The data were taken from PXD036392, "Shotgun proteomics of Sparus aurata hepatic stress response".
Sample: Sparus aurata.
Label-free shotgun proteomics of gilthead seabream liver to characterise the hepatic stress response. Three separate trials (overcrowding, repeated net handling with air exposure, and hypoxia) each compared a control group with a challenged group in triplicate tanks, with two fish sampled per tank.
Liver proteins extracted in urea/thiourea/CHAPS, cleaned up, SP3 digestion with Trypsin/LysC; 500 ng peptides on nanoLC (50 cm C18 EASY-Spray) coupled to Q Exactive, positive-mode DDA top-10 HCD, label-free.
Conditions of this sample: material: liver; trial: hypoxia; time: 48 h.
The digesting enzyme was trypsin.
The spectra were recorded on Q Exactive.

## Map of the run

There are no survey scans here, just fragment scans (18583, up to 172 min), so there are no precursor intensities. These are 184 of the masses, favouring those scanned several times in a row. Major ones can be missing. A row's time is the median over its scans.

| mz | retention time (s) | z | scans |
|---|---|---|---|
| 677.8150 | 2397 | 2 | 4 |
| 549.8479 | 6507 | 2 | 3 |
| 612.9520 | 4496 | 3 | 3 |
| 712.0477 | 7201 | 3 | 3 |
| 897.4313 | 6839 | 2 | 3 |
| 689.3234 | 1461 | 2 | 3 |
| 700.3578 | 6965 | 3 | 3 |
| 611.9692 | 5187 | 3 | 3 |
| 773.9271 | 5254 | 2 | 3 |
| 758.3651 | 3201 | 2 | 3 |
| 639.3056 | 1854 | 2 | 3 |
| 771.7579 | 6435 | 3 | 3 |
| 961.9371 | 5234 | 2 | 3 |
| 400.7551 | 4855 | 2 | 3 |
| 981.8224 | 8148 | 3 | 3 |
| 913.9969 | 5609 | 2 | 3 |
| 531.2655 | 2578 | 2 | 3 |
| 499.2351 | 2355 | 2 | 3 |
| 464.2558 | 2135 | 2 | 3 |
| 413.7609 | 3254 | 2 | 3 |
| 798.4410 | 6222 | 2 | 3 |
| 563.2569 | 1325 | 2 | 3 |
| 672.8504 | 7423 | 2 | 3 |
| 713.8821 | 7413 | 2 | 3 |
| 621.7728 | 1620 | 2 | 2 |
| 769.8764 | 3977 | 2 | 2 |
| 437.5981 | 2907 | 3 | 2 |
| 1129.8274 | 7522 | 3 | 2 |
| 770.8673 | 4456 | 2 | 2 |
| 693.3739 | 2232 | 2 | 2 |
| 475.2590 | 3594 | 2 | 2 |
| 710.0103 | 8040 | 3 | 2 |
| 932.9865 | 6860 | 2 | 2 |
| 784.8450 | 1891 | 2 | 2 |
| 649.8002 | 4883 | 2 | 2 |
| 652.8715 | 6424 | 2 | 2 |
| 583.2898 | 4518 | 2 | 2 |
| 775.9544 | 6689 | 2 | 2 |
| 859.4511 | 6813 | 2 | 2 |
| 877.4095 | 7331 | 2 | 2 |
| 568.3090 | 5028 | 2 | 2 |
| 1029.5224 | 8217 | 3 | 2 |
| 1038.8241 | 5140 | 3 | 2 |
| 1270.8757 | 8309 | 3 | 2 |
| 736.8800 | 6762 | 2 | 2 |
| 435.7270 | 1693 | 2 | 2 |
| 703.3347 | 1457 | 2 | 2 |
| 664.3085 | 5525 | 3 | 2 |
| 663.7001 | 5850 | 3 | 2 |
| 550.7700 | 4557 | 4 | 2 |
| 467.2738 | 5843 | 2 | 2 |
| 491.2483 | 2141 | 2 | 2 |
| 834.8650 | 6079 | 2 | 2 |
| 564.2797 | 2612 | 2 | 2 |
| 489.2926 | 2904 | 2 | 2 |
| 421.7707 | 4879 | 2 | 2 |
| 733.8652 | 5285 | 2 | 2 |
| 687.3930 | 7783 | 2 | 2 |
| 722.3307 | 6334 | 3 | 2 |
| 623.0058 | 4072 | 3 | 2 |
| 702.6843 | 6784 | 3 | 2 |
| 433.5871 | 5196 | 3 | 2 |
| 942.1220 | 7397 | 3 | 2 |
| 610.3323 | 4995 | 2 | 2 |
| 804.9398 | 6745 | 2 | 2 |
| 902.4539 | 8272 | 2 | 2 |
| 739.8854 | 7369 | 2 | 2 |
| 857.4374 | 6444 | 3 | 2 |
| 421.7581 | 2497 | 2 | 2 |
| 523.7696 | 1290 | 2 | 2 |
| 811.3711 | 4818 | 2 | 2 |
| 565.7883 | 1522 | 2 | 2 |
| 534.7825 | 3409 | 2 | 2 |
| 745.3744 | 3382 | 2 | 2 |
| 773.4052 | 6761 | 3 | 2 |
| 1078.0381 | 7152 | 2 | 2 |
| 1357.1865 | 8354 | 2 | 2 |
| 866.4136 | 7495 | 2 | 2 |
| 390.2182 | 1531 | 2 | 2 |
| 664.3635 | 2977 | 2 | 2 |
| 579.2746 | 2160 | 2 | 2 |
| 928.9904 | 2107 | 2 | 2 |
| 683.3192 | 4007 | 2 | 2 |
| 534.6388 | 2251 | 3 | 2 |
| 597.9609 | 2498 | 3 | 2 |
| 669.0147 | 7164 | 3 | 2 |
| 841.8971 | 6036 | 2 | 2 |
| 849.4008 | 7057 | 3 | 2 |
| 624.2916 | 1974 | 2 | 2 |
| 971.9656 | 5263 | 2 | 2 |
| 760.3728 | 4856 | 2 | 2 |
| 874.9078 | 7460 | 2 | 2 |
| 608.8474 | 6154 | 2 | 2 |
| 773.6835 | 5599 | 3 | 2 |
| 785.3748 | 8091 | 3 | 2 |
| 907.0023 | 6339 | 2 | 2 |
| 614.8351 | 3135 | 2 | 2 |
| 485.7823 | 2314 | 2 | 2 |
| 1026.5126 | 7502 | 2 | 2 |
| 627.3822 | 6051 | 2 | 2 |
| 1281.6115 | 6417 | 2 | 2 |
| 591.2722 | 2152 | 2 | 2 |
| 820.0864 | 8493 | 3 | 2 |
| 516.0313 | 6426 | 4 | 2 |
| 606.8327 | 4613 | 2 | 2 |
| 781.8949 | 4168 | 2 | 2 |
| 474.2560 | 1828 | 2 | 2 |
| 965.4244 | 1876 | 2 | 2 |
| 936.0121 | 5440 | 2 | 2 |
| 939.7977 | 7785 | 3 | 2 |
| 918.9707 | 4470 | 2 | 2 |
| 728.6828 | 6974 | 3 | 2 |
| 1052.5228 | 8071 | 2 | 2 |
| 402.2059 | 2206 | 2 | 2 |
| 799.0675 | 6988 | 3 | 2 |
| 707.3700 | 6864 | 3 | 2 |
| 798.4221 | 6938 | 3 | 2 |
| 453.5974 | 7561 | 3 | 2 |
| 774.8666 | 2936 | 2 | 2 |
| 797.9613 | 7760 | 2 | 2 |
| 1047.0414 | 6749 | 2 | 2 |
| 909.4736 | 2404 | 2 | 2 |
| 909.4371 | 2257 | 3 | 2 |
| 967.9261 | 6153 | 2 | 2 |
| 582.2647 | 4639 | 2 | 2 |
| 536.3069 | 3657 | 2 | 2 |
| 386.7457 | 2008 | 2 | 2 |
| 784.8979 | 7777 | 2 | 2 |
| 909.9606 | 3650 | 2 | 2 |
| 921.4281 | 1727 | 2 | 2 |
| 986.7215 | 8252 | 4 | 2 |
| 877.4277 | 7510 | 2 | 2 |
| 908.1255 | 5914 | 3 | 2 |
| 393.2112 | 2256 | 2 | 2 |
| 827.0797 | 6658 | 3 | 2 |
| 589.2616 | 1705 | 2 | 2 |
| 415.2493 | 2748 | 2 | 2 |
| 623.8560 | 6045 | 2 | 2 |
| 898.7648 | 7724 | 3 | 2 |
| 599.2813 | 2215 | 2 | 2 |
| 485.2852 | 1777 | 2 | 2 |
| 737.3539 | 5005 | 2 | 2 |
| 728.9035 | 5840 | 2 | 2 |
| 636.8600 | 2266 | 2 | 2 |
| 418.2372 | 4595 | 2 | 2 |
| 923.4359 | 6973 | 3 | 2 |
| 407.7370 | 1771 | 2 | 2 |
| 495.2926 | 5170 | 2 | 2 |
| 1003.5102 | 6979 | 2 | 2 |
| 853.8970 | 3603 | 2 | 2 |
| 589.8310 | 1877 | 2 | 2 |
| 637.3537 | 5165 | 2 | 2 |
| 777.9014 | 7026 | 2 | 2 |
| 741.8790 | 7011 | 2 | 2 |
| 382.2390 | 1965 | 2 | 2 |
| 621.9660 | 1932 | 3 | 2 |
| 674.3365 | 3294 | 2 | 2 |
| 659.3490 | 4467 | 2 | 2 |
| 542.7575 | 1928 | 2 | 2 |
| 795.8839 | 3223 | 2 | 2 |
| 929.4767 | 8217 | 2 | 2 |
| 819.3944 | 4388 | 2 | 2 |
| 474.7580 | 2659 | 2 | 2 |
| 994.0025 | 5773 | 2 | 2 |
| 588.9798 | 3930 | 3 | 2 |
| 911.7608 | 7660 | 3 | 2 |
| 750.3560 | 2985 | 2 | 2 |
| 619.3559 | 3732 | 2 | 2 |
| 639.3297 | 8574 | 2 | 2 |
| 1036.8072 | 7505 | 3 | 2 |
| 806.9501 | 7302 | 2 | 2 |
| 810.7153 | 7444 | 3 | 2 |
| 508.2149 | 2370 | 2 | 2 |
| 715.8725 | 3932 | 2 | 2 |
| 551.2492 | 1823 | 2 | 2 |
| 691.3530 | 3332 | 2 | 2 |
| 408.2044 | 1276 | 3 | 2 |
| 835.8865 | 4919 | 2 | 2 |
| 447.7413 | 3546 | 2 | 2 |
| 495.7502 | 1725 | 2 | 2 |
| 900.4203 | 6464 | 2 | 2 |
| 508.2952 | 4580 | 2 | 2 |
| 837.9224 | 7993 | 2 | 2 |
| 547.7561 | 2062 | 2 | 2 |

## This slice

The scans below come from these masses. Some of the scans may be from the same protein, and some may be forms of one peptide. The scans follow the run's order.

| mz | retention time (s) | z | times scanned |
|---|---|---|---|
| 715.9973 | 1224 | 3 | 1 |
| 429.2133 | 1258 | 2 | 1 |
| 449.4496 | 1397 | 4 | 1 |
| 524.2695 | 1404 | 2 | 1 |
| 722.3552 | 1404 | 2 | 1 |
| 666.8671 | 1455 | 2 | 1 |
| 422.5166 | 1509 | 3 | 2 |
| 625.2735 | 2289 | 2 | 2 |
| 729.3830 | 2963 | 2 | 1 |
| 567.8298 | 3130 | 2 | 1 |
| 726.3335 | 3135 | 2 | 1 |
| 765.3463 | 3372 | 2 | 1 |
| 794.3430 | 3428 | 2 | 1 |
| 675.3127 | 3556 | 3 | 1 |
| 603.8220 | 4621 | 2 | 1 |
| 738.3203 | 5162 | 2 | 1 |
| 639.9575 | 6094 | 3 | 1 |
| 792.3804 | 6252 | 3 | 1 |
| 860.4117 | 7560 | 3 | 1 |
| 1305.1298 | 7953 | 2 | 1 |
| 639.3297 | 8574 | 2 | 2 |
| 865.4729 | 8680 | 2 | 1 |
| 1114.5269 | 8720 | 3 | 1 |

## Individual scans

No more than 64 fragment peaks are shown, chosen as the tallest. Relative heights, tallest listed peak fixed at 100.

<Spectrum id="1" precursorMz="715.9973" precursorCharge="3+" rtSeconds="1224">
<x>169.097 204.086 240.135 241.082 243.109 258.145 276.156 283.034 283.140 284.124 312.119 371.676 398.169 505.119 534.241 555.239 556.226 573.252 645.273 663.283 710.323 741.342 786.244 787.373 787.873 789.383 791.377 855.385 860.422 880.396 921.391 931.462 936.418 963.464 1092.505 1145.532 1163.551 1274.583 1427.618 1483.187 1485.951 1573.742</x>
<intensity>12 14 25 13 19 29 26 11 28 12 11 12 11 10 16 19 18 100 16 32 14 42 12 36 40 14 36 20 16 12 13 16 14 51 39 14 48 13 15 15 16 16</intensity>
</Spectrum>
Putative peptide: KEEADPANQAETAKEEEEK
ID confidence: high
Source protein: Neutral alpha-glucosidase AB (GANAB, A0A671WPC5)
Fragment matches: 276.156 = y2; 534.241 = y4; 663.283 = y5; 791.377 = y6; 963.464 = y8; 1092.505 = y9; 1163.551 = y10; 1573.742 = y14; 787.373 = y14(2+); 880.396 = y16(2+); 258.145 = b2; 573.252 = b5; 741.342 = b7; 855.385 = b8; 645.273 = y5-H2O; 1145.532 = y10-H2O; 1274.583 = y11-NH3; 936.418 = y17-NH3(2+); 240.135 = b2-H2O; 555.239 = b5-H2O; 556.226 = b5-NH3; 710.323 = parent-NH3(3+); 169.097 = PA internal; 243.109 = NQ internal; 283.140 = PAN internal; 284.124 = ADP internal; 398.169 = DPAN internal; 787.873 = y14(2+) iso1

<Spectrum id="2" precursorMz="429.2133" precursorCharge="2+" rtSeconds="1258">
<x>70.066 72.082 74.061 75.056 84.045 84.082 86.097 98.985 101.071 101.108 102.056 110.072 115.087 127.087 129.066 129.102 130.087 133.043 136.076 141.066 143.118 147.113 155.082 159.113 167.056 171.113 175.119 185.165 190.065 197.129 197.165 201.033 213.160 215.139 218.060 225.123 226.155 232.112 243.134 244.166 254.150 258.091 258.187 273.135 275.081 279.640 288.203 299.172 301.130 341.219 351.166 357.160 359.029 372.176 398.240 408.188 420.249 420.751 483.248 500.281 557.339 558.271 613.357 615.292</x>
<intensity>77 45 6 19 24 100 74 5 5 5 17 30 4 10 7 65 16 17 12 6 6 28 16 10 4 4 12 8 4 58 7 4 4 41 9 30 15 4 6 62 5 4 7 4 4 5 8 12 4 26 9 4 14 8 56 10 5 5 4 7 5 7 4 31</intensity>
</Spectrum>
Putative peptide: ELGC[Carbamidomethyl]GPPK
ID confidence: high
Source protein: Soluble scavenger receptor cysteine-rich domain-containing protein SSC5D (LOC115573554, A0A671VY82)
Fragment matches: 147.113 = y1; 244.166 = y2; 341.219 = y3; 398.240 = y4; 558.271 = y5; 279.640 = y5(2+); 615.292 = y6; 243.134 = b2; 129.102 = y1-H2O; 130.087 = y1-NH3; 226.155 = y2-H2O; 225.123 = b2-H2O; 102.056 = a1; 215.139 = a2; 127.087 = GP-CO internal; 143.118 = LG-CO internal; 155.082 = GP internal; 171.113 = LG internal; 190.065 = GC[Carbamidomethyl]-CO internal; 218.060 = GC[Carbamidomethyl] internal; 275.081 = GC[Carbamidomethyl]G internal; 70.066 = imm P; 84.045 = imm E-H2O; 84.082 = imm K-NH3; 86.097 = imm L/I; 101.108 = imm K; 133.043 = imm C(cam)

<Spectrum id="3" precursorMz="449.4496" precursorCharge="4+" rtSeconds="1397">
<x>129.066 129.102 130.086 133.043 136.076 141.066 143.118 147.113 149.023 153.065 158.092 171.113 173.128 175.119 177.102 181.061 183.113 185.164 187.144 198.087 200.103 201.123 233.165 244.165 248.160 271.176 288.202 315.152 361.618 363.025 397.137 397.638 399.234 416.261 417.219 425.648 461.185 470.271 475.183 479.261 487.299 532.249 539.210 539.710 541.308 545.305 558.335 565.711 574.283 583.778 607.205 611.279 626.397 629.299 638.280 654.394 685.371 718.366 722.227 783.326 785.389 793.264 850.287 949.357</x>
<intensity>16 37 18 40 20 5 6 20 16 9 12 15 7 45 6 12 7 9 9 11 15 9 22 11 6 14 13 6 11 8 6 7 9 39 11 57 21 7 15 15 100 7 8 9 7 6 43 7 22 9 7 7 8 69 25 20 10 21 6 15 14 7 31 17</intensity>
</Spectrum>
Putative peptide: C[Carbamidomethyl]GHDHDAGVQC[Carbamidomethyl]AAQIR
ID confidence: high
Source protein: Soluble scavenger receptor cysteine-rich domain-containing protein SSC5D (LOC115573554, A0A671VY82)
Fragment matches: 175.119 = y1; 288.202 = y2; 416.261 = y3; 487.299 = y4; 558.335 = y5; 718.366 = y6; 607.205 = b5; 722.227 = b6; 361.618 = b6(2+); 793.264 = b7; 397.137 = b7(2+); 850.287 = b8; 425.648 = b8(2+); 949.357 = b9; 475.183 = b9(2+); 539.210 = b10(2+); 158.092 = y1-NH3; 271.176 = y2-NH3; 399.234 = y3-NH3; 470.271 = y4-NH3; 541.308 = y5-NH3; 133.043 = a1; 129.066 = AG internal; 200.103 = AQ internal; 539.710 = b10(2+) iso1

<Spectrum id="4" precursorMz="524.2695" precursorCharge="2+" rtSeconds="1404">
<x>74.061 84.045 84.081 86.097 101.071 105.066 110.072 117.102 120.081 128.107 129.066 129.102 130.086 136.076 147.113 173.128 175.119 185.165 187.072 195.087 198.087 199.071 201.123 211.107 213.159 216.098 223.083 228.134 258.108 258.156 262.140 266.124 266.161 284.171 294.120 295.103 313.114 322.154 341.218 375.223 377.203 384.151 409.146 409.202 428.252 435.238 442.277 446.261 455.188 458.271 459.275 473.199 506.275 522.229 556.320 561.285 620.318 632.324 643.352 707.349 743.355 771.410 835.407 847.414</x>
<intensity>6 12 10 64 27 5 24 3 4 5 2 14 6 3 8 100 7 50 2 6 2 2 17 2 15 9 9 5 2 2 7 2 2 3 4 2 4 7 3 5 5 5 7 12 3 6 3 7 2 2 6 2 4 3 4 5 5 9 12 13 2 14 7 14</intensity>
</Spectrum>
Putative peptide: TVSQADALDK
ID confidence: high
Source protein: GTP:AMP phosphotransferase AK3, mitochondrial (AK3, A0A671WAU1)
Fragment matches: 147.113 = y1; 262.140 = y2; 375.223 = y3; 446.261 = y4; 561.285 = y5; 632.324 = y6; 847.414 = y8; 201.123 = b2; 129.102 = y1-H2O; 130.086 = y1-NH3; 428.252 = y4-H2O; 743.355 = y7-NH3; 74.061 = a1; 173.128 = a2; 187.072 = AD internal; 198.087 = SQ-H2O internal; 216.098 = SQ internal; 258.108 = ADA internal; 84.045 = imm Q-NH3; 84.081 = imm K-NH3; 86.097 = imm L/I; 101.071 = imm Q

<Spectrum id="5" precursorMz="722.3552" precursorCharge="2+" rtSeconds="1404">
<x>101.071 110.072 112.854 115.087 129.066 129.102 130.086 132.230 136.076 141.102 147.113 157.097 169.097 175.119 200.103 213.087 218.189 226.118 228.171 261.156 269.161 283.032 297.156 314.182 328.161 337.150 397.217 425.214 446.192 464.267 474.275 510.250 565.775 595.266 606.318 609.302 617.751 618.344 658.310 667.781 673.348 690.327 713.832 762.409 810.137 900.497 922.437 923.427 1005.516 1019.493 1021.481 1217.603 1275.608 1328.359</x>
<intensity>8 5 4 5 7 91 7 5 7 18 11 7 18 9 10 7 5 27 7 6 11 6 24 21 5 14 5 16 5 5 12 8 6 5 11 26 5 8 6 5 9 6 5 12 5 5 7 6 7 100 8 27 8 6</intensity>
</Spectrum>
Putative peptide: PAGAQPC[Carbamidomethyl]GVTSATAR
ID confidence: high
Source protein: Nuclear pore complex protein Nup153 (ptdss1b, A0A671U210)
Fragment matches: 175.119 = y1; 606.318 = y6; 762.409 = y8; 922.437 = y9; 1019.493 = y10; 510.250 = y10(2+); 1275.608 = y13; 169.097 = b2; 226.118 = b3; 297.156 = b4; 425.214 = b5; 141.102 = a2; 269.161 = a4; 397.217 = a5; 200.103 = AGA internal; 328.161 = AGAQ internal; 101.071 = imm Q

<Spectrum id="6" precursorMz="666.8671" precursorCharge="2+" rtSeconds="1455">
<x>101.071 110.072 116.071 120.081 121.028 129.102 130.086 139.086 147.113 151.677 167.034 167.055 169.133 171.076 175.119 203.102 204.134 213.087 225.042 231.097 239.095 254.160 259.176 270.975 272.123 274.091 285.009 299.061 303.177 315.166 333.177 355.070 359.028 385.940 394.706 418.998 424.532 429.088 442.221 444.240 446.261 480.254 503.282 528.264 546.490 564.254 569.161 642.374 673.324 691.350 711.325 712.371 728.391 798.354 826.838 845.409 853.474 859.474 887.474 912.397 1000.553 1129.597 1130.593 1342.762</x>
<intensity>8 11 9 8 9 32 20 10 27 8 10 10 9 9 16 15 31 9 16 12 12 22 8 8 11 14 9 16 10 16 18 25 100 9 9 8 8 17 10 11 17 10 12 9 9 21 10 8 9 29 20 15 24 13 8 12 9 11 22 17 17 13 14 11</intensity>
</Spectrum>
Putative peptide: PRPEPNPVIEGK
ID confidence: high
Source protein: NADH dehydrogenase [ubiquinone] 1 alpha subcomplex subunit 8 (NDUFA8, A0A671XTE8)
Fragment matches: 147.113 = y1; 204.134 = y2; 333.177 = y3; 446.261 = y4; 642.374 = y6; 853.474 = y8; 254.160 = b2; 480.254 = b4; 691.350 = b6; 394.706 = b7(2+); 887.474 = b8; 444.240 = b8(2+); 1000.553 = b9; 1129.597 = b10; 129.102 = y1-H2O; 130.086 = y1-NH3; 315.166 = y3-H2O; 859.474 = a8; 1130.593 = b10 iso1

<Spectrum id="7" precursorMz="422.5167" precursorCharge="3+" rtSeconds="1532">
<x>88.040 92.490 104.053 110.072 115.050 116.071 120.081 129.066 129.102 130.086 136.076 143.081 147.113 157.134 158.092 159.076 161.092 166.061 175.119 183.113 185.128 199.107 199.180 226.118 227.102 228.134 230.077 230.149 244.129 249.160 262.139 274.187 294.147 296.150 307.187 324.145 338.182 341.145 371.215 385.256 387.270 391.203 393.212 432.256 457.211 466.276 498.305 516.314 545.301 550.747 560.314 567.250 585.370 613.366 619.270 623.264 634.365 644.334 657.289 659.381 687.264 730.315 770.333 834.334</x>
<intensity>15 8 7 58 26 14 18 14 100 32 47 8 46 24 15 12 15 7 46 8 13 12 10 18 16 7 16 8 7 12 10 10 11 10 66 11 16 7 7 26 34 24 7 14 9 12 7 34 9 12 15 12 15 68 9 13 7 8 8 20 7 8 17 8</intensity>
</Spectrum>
Putative peptide: TSDKFDDYM[Oxidation]K
ID confidence: high
Source protein: Cellular retinoic acid-binding protein 1 (H-FABP, M9P0N9)
Fragment matches: 147.113 = y1; 294.147 = y2; 457.211 = y3; 687.264 = y5; 834.334 = y6; 129.102 = y1-H2O; 130.086 = y1-NH3; 230.149 = y2-CH4SO; 393.212 = y3-CH4SO; 623.264 = y5-CH4SO; 770.333 = y6-CH4SO; 161.092 = a2; 88.040 = imm D; 104.053 = imm M; 120.081 = imm F; 136.076 = imm Y

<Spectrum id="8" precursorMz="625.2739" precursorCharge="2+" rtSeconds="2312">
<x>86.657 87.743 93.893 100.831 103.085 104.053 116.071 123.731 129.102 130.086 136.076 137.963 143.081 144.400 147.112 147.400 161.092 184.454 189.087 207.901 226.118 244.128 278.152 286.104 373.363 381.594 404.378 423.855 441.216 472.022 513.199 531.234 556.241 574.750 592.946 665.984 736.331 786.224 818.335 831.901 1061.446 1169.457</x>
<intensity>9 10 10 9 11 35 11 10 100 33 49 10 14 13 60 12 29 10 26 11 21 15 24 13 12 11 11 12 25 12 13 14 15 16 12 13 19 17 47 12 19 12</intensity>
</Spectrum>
Relative to scan 7, this peptide measures about 16.00 Da lighter. Recurring here: that scan's y1. Moved by the same mass: scan 7's y2 to 278.152, y3 to 441.216, y6 to 818.335.
Putative peptide: TSDKFDDYMK
ID confidence: high
Source protein: Cellular retinoic acid-binding protein 1 (H-FABP, M9P0N9)
Fragment matches: 147.112 = y1; 278.152 = y2; 441.216 = y3; 556.241 = y4; 818.335 = y6; 1061.446 = y8; 531.234 = y8(2+); 574.750 = y9(2+); 189.087 = b2; 129.102 = y1-H2O; 130.086 = y1-NH3; 286.104 = b3-H2O; 161.092 = a2; 244.128 = DK internal; 104.053 = imm M; 136.076 = imm Y

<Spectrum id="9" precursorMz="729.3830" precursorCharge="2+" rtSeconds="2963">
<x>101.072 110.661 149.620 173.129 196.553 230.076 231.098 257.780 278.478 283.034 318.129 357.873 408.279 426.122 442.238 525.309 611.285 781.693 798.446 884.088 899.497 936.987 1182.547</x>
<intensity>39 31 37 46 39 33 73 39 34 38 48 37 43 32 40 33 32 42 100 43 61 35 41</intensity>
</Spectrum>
Putative peptide: TESIQTPAVQEVR
ID confidence: fairly high
Source protein: Alpha-mannosidase (MAN2B1, A0A671TUR6)
Fragment matches: 798.446 = y7; 899.497 = y8; 231.098 = b2; 318.129 = b3; 101.072 = imm Q

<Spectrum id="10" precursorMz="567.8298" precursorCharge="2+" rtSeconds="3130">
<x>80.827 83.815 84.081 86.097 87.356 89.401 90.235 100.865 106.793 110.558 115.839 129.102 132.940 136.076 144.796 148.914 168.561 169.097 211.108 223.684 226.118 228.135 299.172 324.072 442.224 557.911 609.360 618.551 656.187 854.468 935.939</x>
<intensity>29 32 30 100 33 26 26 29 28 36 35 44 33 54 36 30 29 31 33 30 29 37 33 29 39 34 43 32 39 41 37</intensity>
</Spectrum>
Putative peptide: VQAQVYVLSK
ID confidence: fairly high
Source protein: Elongation factor Tu (TUFM, A0A671VS84)
Fragment matches: 609.360 = y5; 228.135 = b2; 299.172 = b3; 129.102 = y1-H2O; 211.108 = b2-NH3; 84.081 = imm K-NH3; 86.097 = imm L/I; 136.076 = imm Y

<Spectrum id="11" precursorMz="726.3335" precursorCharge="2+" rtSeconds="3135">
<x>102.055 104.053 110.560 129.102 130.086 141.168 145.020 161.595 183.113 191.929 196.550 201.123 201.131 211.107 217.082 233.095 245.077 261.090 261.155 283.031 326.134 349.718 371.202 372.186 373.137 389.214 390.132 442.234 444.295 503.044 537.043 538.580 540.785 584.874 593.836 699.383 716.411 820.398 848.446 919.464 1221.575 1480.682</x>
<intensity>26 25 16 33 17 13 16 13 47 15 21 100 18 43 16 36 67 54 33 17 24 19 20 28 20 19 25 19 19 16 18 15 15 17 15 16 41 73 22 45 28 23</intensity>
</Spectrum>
Putative peptide: MEEAAVEC[Carbamidomethyl]SGIVR at M+1
ID confidence: low
Source protein: a variant or close relative of Soluble scavenger receptor cysteine-rich domain-containing protein SSC5D (LOC115573554, A0A671VY82), if the peptide is right
Fragment matches: 444.295 = y4; 820.398 = y7; 919.464 = y8; 261.090 = b2; 390.132 = b3; 233.095 = a2; 102.055 = imm E; 104.053 = imm M

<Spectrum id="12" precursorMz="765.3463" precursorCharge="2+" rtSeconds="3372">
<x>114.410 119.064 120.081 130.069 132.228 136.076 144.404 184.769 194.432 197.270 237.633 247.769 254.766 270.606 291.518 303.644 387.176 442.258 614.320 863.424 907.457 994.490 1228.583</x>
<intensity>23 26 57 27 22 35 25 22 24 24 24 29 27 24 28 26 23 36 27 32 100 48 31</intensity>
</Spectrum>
Putative peptide: FDGSESPSNSVTFR
ID confidence: low
Source protein: Ectonucleoside triphosphate diphosphohydrolase 1 (ENTPD1, A0A671YXX4), if the peptide is right
Fragment matches: 907.457 = y8; 994.490 = y9; 120.081 = imm F

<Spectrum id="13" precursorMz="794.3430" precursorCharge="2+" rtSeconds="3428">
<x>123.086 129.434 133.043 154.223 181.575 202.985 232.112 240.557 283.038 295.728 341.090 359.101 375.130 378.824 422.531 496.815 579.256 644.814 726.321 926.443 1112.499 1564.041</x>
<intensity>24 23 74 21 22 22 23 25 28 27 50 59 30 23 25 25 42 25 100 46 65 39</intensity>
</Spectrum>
Putative peptide: ESC[Carbamidomethyl]VDATVFC[Carbamidomethyl]ANSK
ID confidence: fairly high
Source protein: a variant or close relative of Soluble scavenger receptor cysteine-rich domain-containing protein SSC5D (LOC115573554, A0A671VY82)
Fragment matches: 579.256 = y5; 726.321 = y6; 926.443 = y8; 1112.499 = y10; 359.101 = b3-H2O; 375.130 = C[Carbamidomethyl]VD internal; 133.043 = imm C(cam)

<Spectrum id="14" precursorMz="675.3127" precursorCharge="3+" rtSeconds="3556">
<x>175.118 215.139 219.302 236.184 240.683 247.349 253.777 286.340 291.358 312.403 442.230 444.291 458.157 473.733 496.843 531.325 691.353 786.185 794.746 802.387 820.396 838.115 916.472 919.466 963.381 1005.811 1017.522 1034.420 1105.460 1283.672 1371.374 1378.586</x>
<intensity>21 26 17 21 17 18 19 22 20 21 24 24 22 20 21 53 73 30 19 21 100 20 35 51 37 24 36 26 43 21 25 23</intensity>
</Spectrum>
Putative peptide: TSNDRMEEAAVEC[Carbamidomethyl]SGIVR
ID confidence: fairly high
Source protein: a variant or close relative of Soluble scavenger receptor cysteine-rich domain-containing protein SSC5D (LOC115573554, A0A671VY82)
Fragment matches: 175.118 = y1; 444.291 = y4; 531.325 = y5; 691.353 = y6; 820.396 = y7; 919.466 = y8; 963.381 = b8; 1034.420 = b9; 1105.460 = b10; 802.387 = y7-H2O

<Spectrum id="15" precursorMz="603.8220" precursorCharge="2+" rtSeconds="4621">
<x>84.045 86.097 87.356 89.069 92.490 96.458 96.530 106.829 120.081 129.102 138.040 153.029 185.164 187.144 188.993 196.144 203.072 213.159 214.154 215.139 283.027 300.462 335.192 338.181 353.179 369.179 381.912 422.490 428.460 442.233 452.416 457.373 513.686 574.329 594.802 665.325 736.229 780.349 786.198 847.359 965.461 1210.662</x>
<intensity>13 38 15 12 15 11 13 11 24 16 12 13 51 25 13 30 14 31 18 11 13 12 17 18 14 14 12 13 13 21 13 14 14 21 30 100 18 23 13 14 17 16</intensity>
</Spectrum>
Putative peptide: VLTIDPTEYR
ID confidence: fairly high
Source protein: Coatomer subunit alpha (COPA, A0A671W9R9)
Fragment matches: 338.181 = y2; 665.325 = y5; 780.349 = y6; 213.159 = b2; 185.164 = a2; 84.045 = imm E-H2O; 86.097 = imm L/I

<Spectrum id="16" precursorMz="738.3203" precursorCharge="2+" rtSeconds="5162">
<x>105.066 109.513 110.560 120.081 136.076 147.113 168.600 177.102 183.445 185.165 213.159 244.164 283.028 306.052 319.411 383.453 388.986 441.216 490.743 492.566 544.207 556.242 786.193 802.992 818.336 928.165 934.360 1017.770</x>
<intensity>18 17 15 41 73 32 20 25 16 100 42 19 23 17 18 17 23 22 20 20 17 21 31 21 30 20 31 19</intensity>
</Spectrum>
Putative peptide: LVDSENFDDYMK
ID confidence: fairly high
Source protein: a variant or close relative of Cellular retinoic acid-binding protein 1 (H-FABP, M9P0N9)
Fragment matches: 147.113 = y1; 441.216 = y3; 556.242 = y4; 818.336 = y6; 213.159 = b2; 185.165 = a2; 120.081 = imm F; 136.076 = imm Y

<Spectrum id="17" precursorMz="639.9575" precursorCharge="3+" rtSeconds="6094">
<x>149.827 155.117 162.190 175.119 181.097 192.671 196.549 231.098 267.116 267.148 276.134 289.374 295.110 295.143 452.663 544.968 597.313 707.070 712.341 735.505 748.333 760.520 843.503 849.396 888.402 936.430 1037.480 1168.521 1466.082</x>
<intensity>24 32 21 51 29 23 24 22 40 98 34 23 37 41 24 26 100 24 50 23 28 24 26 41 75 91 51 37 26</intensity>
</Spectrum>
Putative peptide: FFQPTEMTSHDFFQR
ID confidence: high
Source protein: AP-2 complex subunit alpha (AP2A1, A0A671YC99)
Fragment matches: 175.119 = y1; 597.313 = y4; 712.341 = y5; 849.396 = y6; 936.430 = y7; 1037.480 = y8; 1168.521 = y9; 748.333 = y12(2+); 295.143 = b2; 267.148 = a2; 231.098 = TE internal; 276.134 = FQ internal

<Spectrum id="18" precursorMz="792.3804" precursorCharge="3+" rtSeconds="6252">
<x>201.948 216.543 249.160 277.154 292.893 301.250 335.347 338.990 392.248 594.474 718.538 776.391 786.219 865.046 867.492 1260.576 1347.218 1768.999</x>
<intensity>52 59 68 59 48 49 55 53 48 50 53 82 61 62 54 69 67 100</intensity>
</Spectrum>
Putative peptide: LYQLMVEHTPEEENLDWTK
ID confidence: low
Source protein: Lectin, mannose-binding 2 (LMAN2, A0A671UNW7), if the peptide is right
Fragment matches: 776.391 = y6; 1260.576 = y10; 277.154 = b2; 249.160 = a2

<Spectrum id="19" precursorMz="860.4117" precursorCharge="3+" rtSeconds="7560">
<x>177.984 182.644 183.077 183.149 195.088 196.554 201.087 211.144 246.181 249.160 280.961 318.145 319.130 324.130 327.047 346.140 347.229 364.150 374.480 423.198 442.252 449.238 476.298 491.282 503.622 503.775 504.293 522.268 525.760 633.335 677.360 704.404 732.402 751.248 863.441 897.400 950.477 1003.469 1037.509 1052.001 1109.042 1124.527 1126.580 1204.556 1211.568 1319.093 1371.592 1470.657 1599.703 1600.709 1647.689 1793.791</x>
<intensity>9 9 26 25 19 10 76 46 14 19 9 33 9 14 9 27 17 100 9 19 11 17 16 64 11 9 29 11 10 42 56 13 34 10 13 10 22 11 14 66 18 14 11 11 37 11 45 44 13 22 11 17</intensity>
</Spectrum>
Putative peptide: EAYLPLVGHEVC[Carbamidomethyl]SSSSWWGSTVK
ID confidence: high
Source protein: pancreatic elastase (CELA1, A0A671UE78)
Fragment matches: 246.181 = y2; 347.229 = y3; 491.282 = y5; 677.360 = y6; 863.441 = y7; 950.477 = y8; 1037.509 = y9; 1124.527 = y10; 1211.568 = y11; 1371.592 = y12; 1470.657 = y13; 1599.703 = y14; 1793.791 = y16; 897.400 = y16(2+); 1003.469 = y18(2+); 1052.001 = y19(2+); 201.087 = b2; 364.150 = b3; 183.077 = b2-H2O; 346.140 = b3-H2O; 183.149 = LP-CO internal; 195.088 = GH internal; 211.144 = LP internal; 324.130 = GHE internal; 423.198 = VGHE internal; 504.293 = PLVGH internal; 633.335 = PLVGHE internal; 1600.709 = y14 iso1

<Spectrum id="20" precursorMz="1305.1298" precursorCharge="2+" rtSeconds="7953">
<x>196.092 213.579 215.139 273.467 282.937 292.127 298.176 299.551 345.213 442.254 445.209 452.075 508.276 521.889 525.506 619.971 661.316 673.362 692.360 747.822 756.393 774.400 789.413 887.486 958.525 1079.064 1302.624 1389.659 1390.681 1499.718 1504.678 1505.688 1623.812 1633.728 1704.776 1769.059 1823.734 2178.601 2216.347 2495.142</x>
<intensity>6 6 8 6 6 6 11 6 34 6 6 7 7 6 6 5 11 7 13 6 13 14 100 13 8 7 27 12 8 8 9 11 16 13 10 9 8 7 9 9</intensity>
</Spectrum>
Putative peptide: TLTLTDFLAEDSPGGGSSAPPSYPTK
ID confidence: fairly high
Source protein: Eukaryotic translation initiation factor 4B (EIF4B, A0A671XHA2)
Fragment matches: 345.213 = y3; 508.276 = y4; 692.360 = y6; 789.413 = y7; 1302.624 = y14; 1389.659 = y15; 1504.678 = y16; 1633.728 = y17; 1704.776 = y18; 215.139 = b2; 298.176 = b3-H2O; 774.400 = b7-H2O; 887.486 = b8-H2O; 958.525 = b9-H2O; 445.209 = PPSY internal; 1505.688 = y16 iso1

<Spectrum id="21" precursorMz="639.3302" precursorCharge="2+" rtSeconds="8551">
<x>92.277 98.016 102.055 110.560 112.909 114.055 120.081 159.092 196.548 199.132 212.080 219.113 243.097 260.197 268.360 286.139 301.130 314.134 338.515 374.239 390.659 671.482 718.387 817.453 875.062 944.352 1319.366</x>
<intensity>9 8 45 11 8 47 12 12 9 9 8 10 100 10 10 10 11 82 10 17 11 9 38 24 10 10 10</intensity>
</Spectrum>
Putative peptide: [Acetyl]-AEAFVGTWNLK
ID confidence: high
Source protein: Cellular retinoic acid-binding protein 1 (H-FABP, M9P0N9)
Fragment matches: 260.197 = y2; 374.239 = y3; 718.387 = y6; 817.453 = y7; 114.055 = b1; 243.097 = b2; 314.134 = b3; 286.139 = a3; 219.113 = AF internal; 301.130 = WN internal; 102.055 = imm E; 120.081 = imm F; 159.092 = imm W

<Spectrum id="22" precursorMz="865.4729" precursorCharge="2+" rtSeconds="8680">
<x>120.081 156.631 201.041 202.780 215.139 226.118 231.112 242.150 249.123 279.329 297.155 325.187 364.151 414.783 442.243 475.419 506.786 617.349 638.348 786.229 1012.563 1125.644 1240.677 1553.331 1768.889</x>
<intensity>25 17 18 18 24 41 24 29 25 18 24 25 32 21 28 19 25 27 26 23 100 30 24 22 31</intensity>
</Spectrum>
Putative peptide: AGLTFDLPQAVLELDK
ID confidence: fairly high
Source protein: Threonine synthase-like 2 (THNSL2, A0A671Y9U6)
Fragment matches: 617.349 = y5; 1012.563 = y9; 506.786 = y9(2+); 1125.644 = y10; 1240.677 = y11; 242.150 = b3; 325.187 = b4-H2O; 215.139 = LT internal; 226.118 = PQ internal; 231.112 = TF-H2O internal; 249.123 = TF internal; 297.155 = PQA internal; 364.151 = TFD internal; 638.348 = PQAVLE internal; 120.081 = imm F

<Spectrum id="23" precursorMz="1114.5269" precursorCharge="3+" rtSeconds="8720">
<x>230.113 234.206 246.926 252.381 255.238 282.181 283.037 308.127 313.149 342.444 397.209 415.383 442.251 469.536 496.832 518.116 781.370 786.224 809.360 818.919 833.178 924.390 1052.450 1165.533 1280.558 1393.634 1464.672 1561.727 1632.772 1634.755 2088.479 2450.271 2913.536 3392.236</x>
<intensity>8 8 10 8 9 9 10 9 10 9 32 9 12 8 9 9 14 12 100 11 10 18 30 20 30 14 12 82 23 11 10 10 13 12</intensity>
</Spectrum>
Putative peptide: AVTTGDFSMAADVTQTLAPAIDIQDPYNMER
ID confidence: fairly high
Source protein: Threonine synthase-like 2 (THNSL2, A0A671Y9U6)
Fragment matches: 809.360 = y6; 924.390 = y7; 1052.450 = y8; 1165.533 = y9; 1280.558 = y10; 1393.634 = y11; 1464.672 = y12; 1561.727 = y13; 781.370 = y13(2+); 1632.772 = y14; 230.113 = TQ internal; 282.181 = LAP internal; 397.209 = PAID internal

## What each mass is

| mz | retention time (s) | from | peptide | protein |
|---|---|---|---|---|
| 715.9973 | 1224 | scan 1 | KEEADPANQAETAKEEEEK | GANAB |
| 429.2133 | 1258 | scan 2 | ELGC[Carbamidomethyl]GPPK | Soluble scavenger receptor cysteine-rich domain-containing protein SSC5D (A0A671VY82) |
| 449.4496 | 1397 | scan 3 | C[Carbamidomethyl]GHDHDAGVQC[Carbamidomethyl]AAQIR | Soluble scavenger receptor cysteine-rich domain-containing protein SSC5D (A0A671VY82) |
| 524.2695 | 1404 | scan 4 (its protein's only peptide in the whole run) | TVSQADALDK | AK3 (rests on one peptide) |
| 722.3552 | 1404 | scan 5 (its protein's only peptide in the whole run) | PAGAQPC[Carbamidomethyl]GVTSATAR | ptdss1b (rests on one peptide) |
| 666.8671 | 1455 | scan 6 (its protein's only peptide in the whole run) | PRPEPNPVIEGK | NDUFA8 (rests on one peptide) |
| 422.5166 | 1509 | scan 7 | TSDKFDDYM[Oxidation]K | H-FABP |
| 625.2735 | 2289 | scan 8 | TSDKFDDYMK | H-FABP |
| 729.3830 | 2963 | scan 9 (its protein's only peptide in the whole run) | TESIQTPAVQEVR | MAN2B1 (rests on one peptide) |
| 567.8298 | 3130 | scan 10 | VQAQVYVLSK | TUFM |
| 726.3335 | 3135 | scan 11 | MEEAAVEC[Carbamidomethyl]SGIVR at M+1 (uncertain) | a variant or close relative of Soluble scavenger receptor cysteine-rich domain-containing protein SSC5D (A0A671VY82), if the peptide is right |
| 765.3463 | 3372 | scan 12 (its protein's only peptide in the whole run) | FDGSESPSNSVTFR (uncertain) | ENTPD1, if the peptide is right (rests on one peptide) |
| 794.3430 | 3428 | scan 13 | ESC[Carbamidomethyl]VDATVFC[Carbamidomethyl]ANSK | a variant or close relative of Soluble scavenger receptor cysteine-rich domain-containing protein SSC5D (A0A671VY82) |
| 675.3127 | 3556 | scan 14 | TSNDRMEEAAVEC[Carbamidomethyl]SGIVR | a variant or close relative of Soluble scavenger receptor cysteine-rich domain-containing protein SSC5D (A0A671VY82) |
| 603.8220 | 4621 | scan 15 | VLTIDPTEYR | COPA |
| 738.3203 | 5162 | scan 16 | LVDSENFDDYMK | a variant or close relative of H-FABP |
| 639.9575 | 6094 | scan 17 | FFQPTEMTSHDFFQR | AP2A1 |
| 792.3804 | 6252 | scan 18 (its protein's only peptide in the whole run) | LYQLMVEHTPEEENLDWTK (uncertain) | LMAN2, if the peptide is right (rests on one peptide) |
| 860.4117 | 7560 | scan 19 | EAYLPLVGHEVC[Carbamidomethyl]SSSSWWGSTVK | CELA1 |
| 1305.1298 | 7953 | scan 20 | TLTLTDFLAEDSPGGGSSAPPSYPTK | EIF4B |
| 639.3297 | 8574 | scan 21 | [Acetyl]-AEAFVGTWNLK | H-FABP |
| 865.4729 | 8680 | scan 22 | AGLTFDLPQAVLELDK | THNSL2 |
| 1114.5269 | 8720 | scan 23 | AVTTGDFSMAADVTQTLAPAIDIQDPYNMER | THNSL2 |

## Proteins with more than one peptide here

- Scans 2, 3, 13 and 14: 4 peptides of Soluble scavenger receptor cysteine-rich domain-containing protein SSC5D (LOC115573554, A0A671VY82) or of its close relatives. Scan 11 may belong here too.
- Scans 7, 8, 16 and 21: 3 peptides of Cellular retinoic acid-binding protein 1 (H-FABP, M9P0N9) or of its close relatives.
- Scans 22 and 23: 2 peptides of Threonine synthase-like 2 (THNSL2, A0A671Y9U6). These scans cover residues 297-327 and 432-447 of its 488 residues.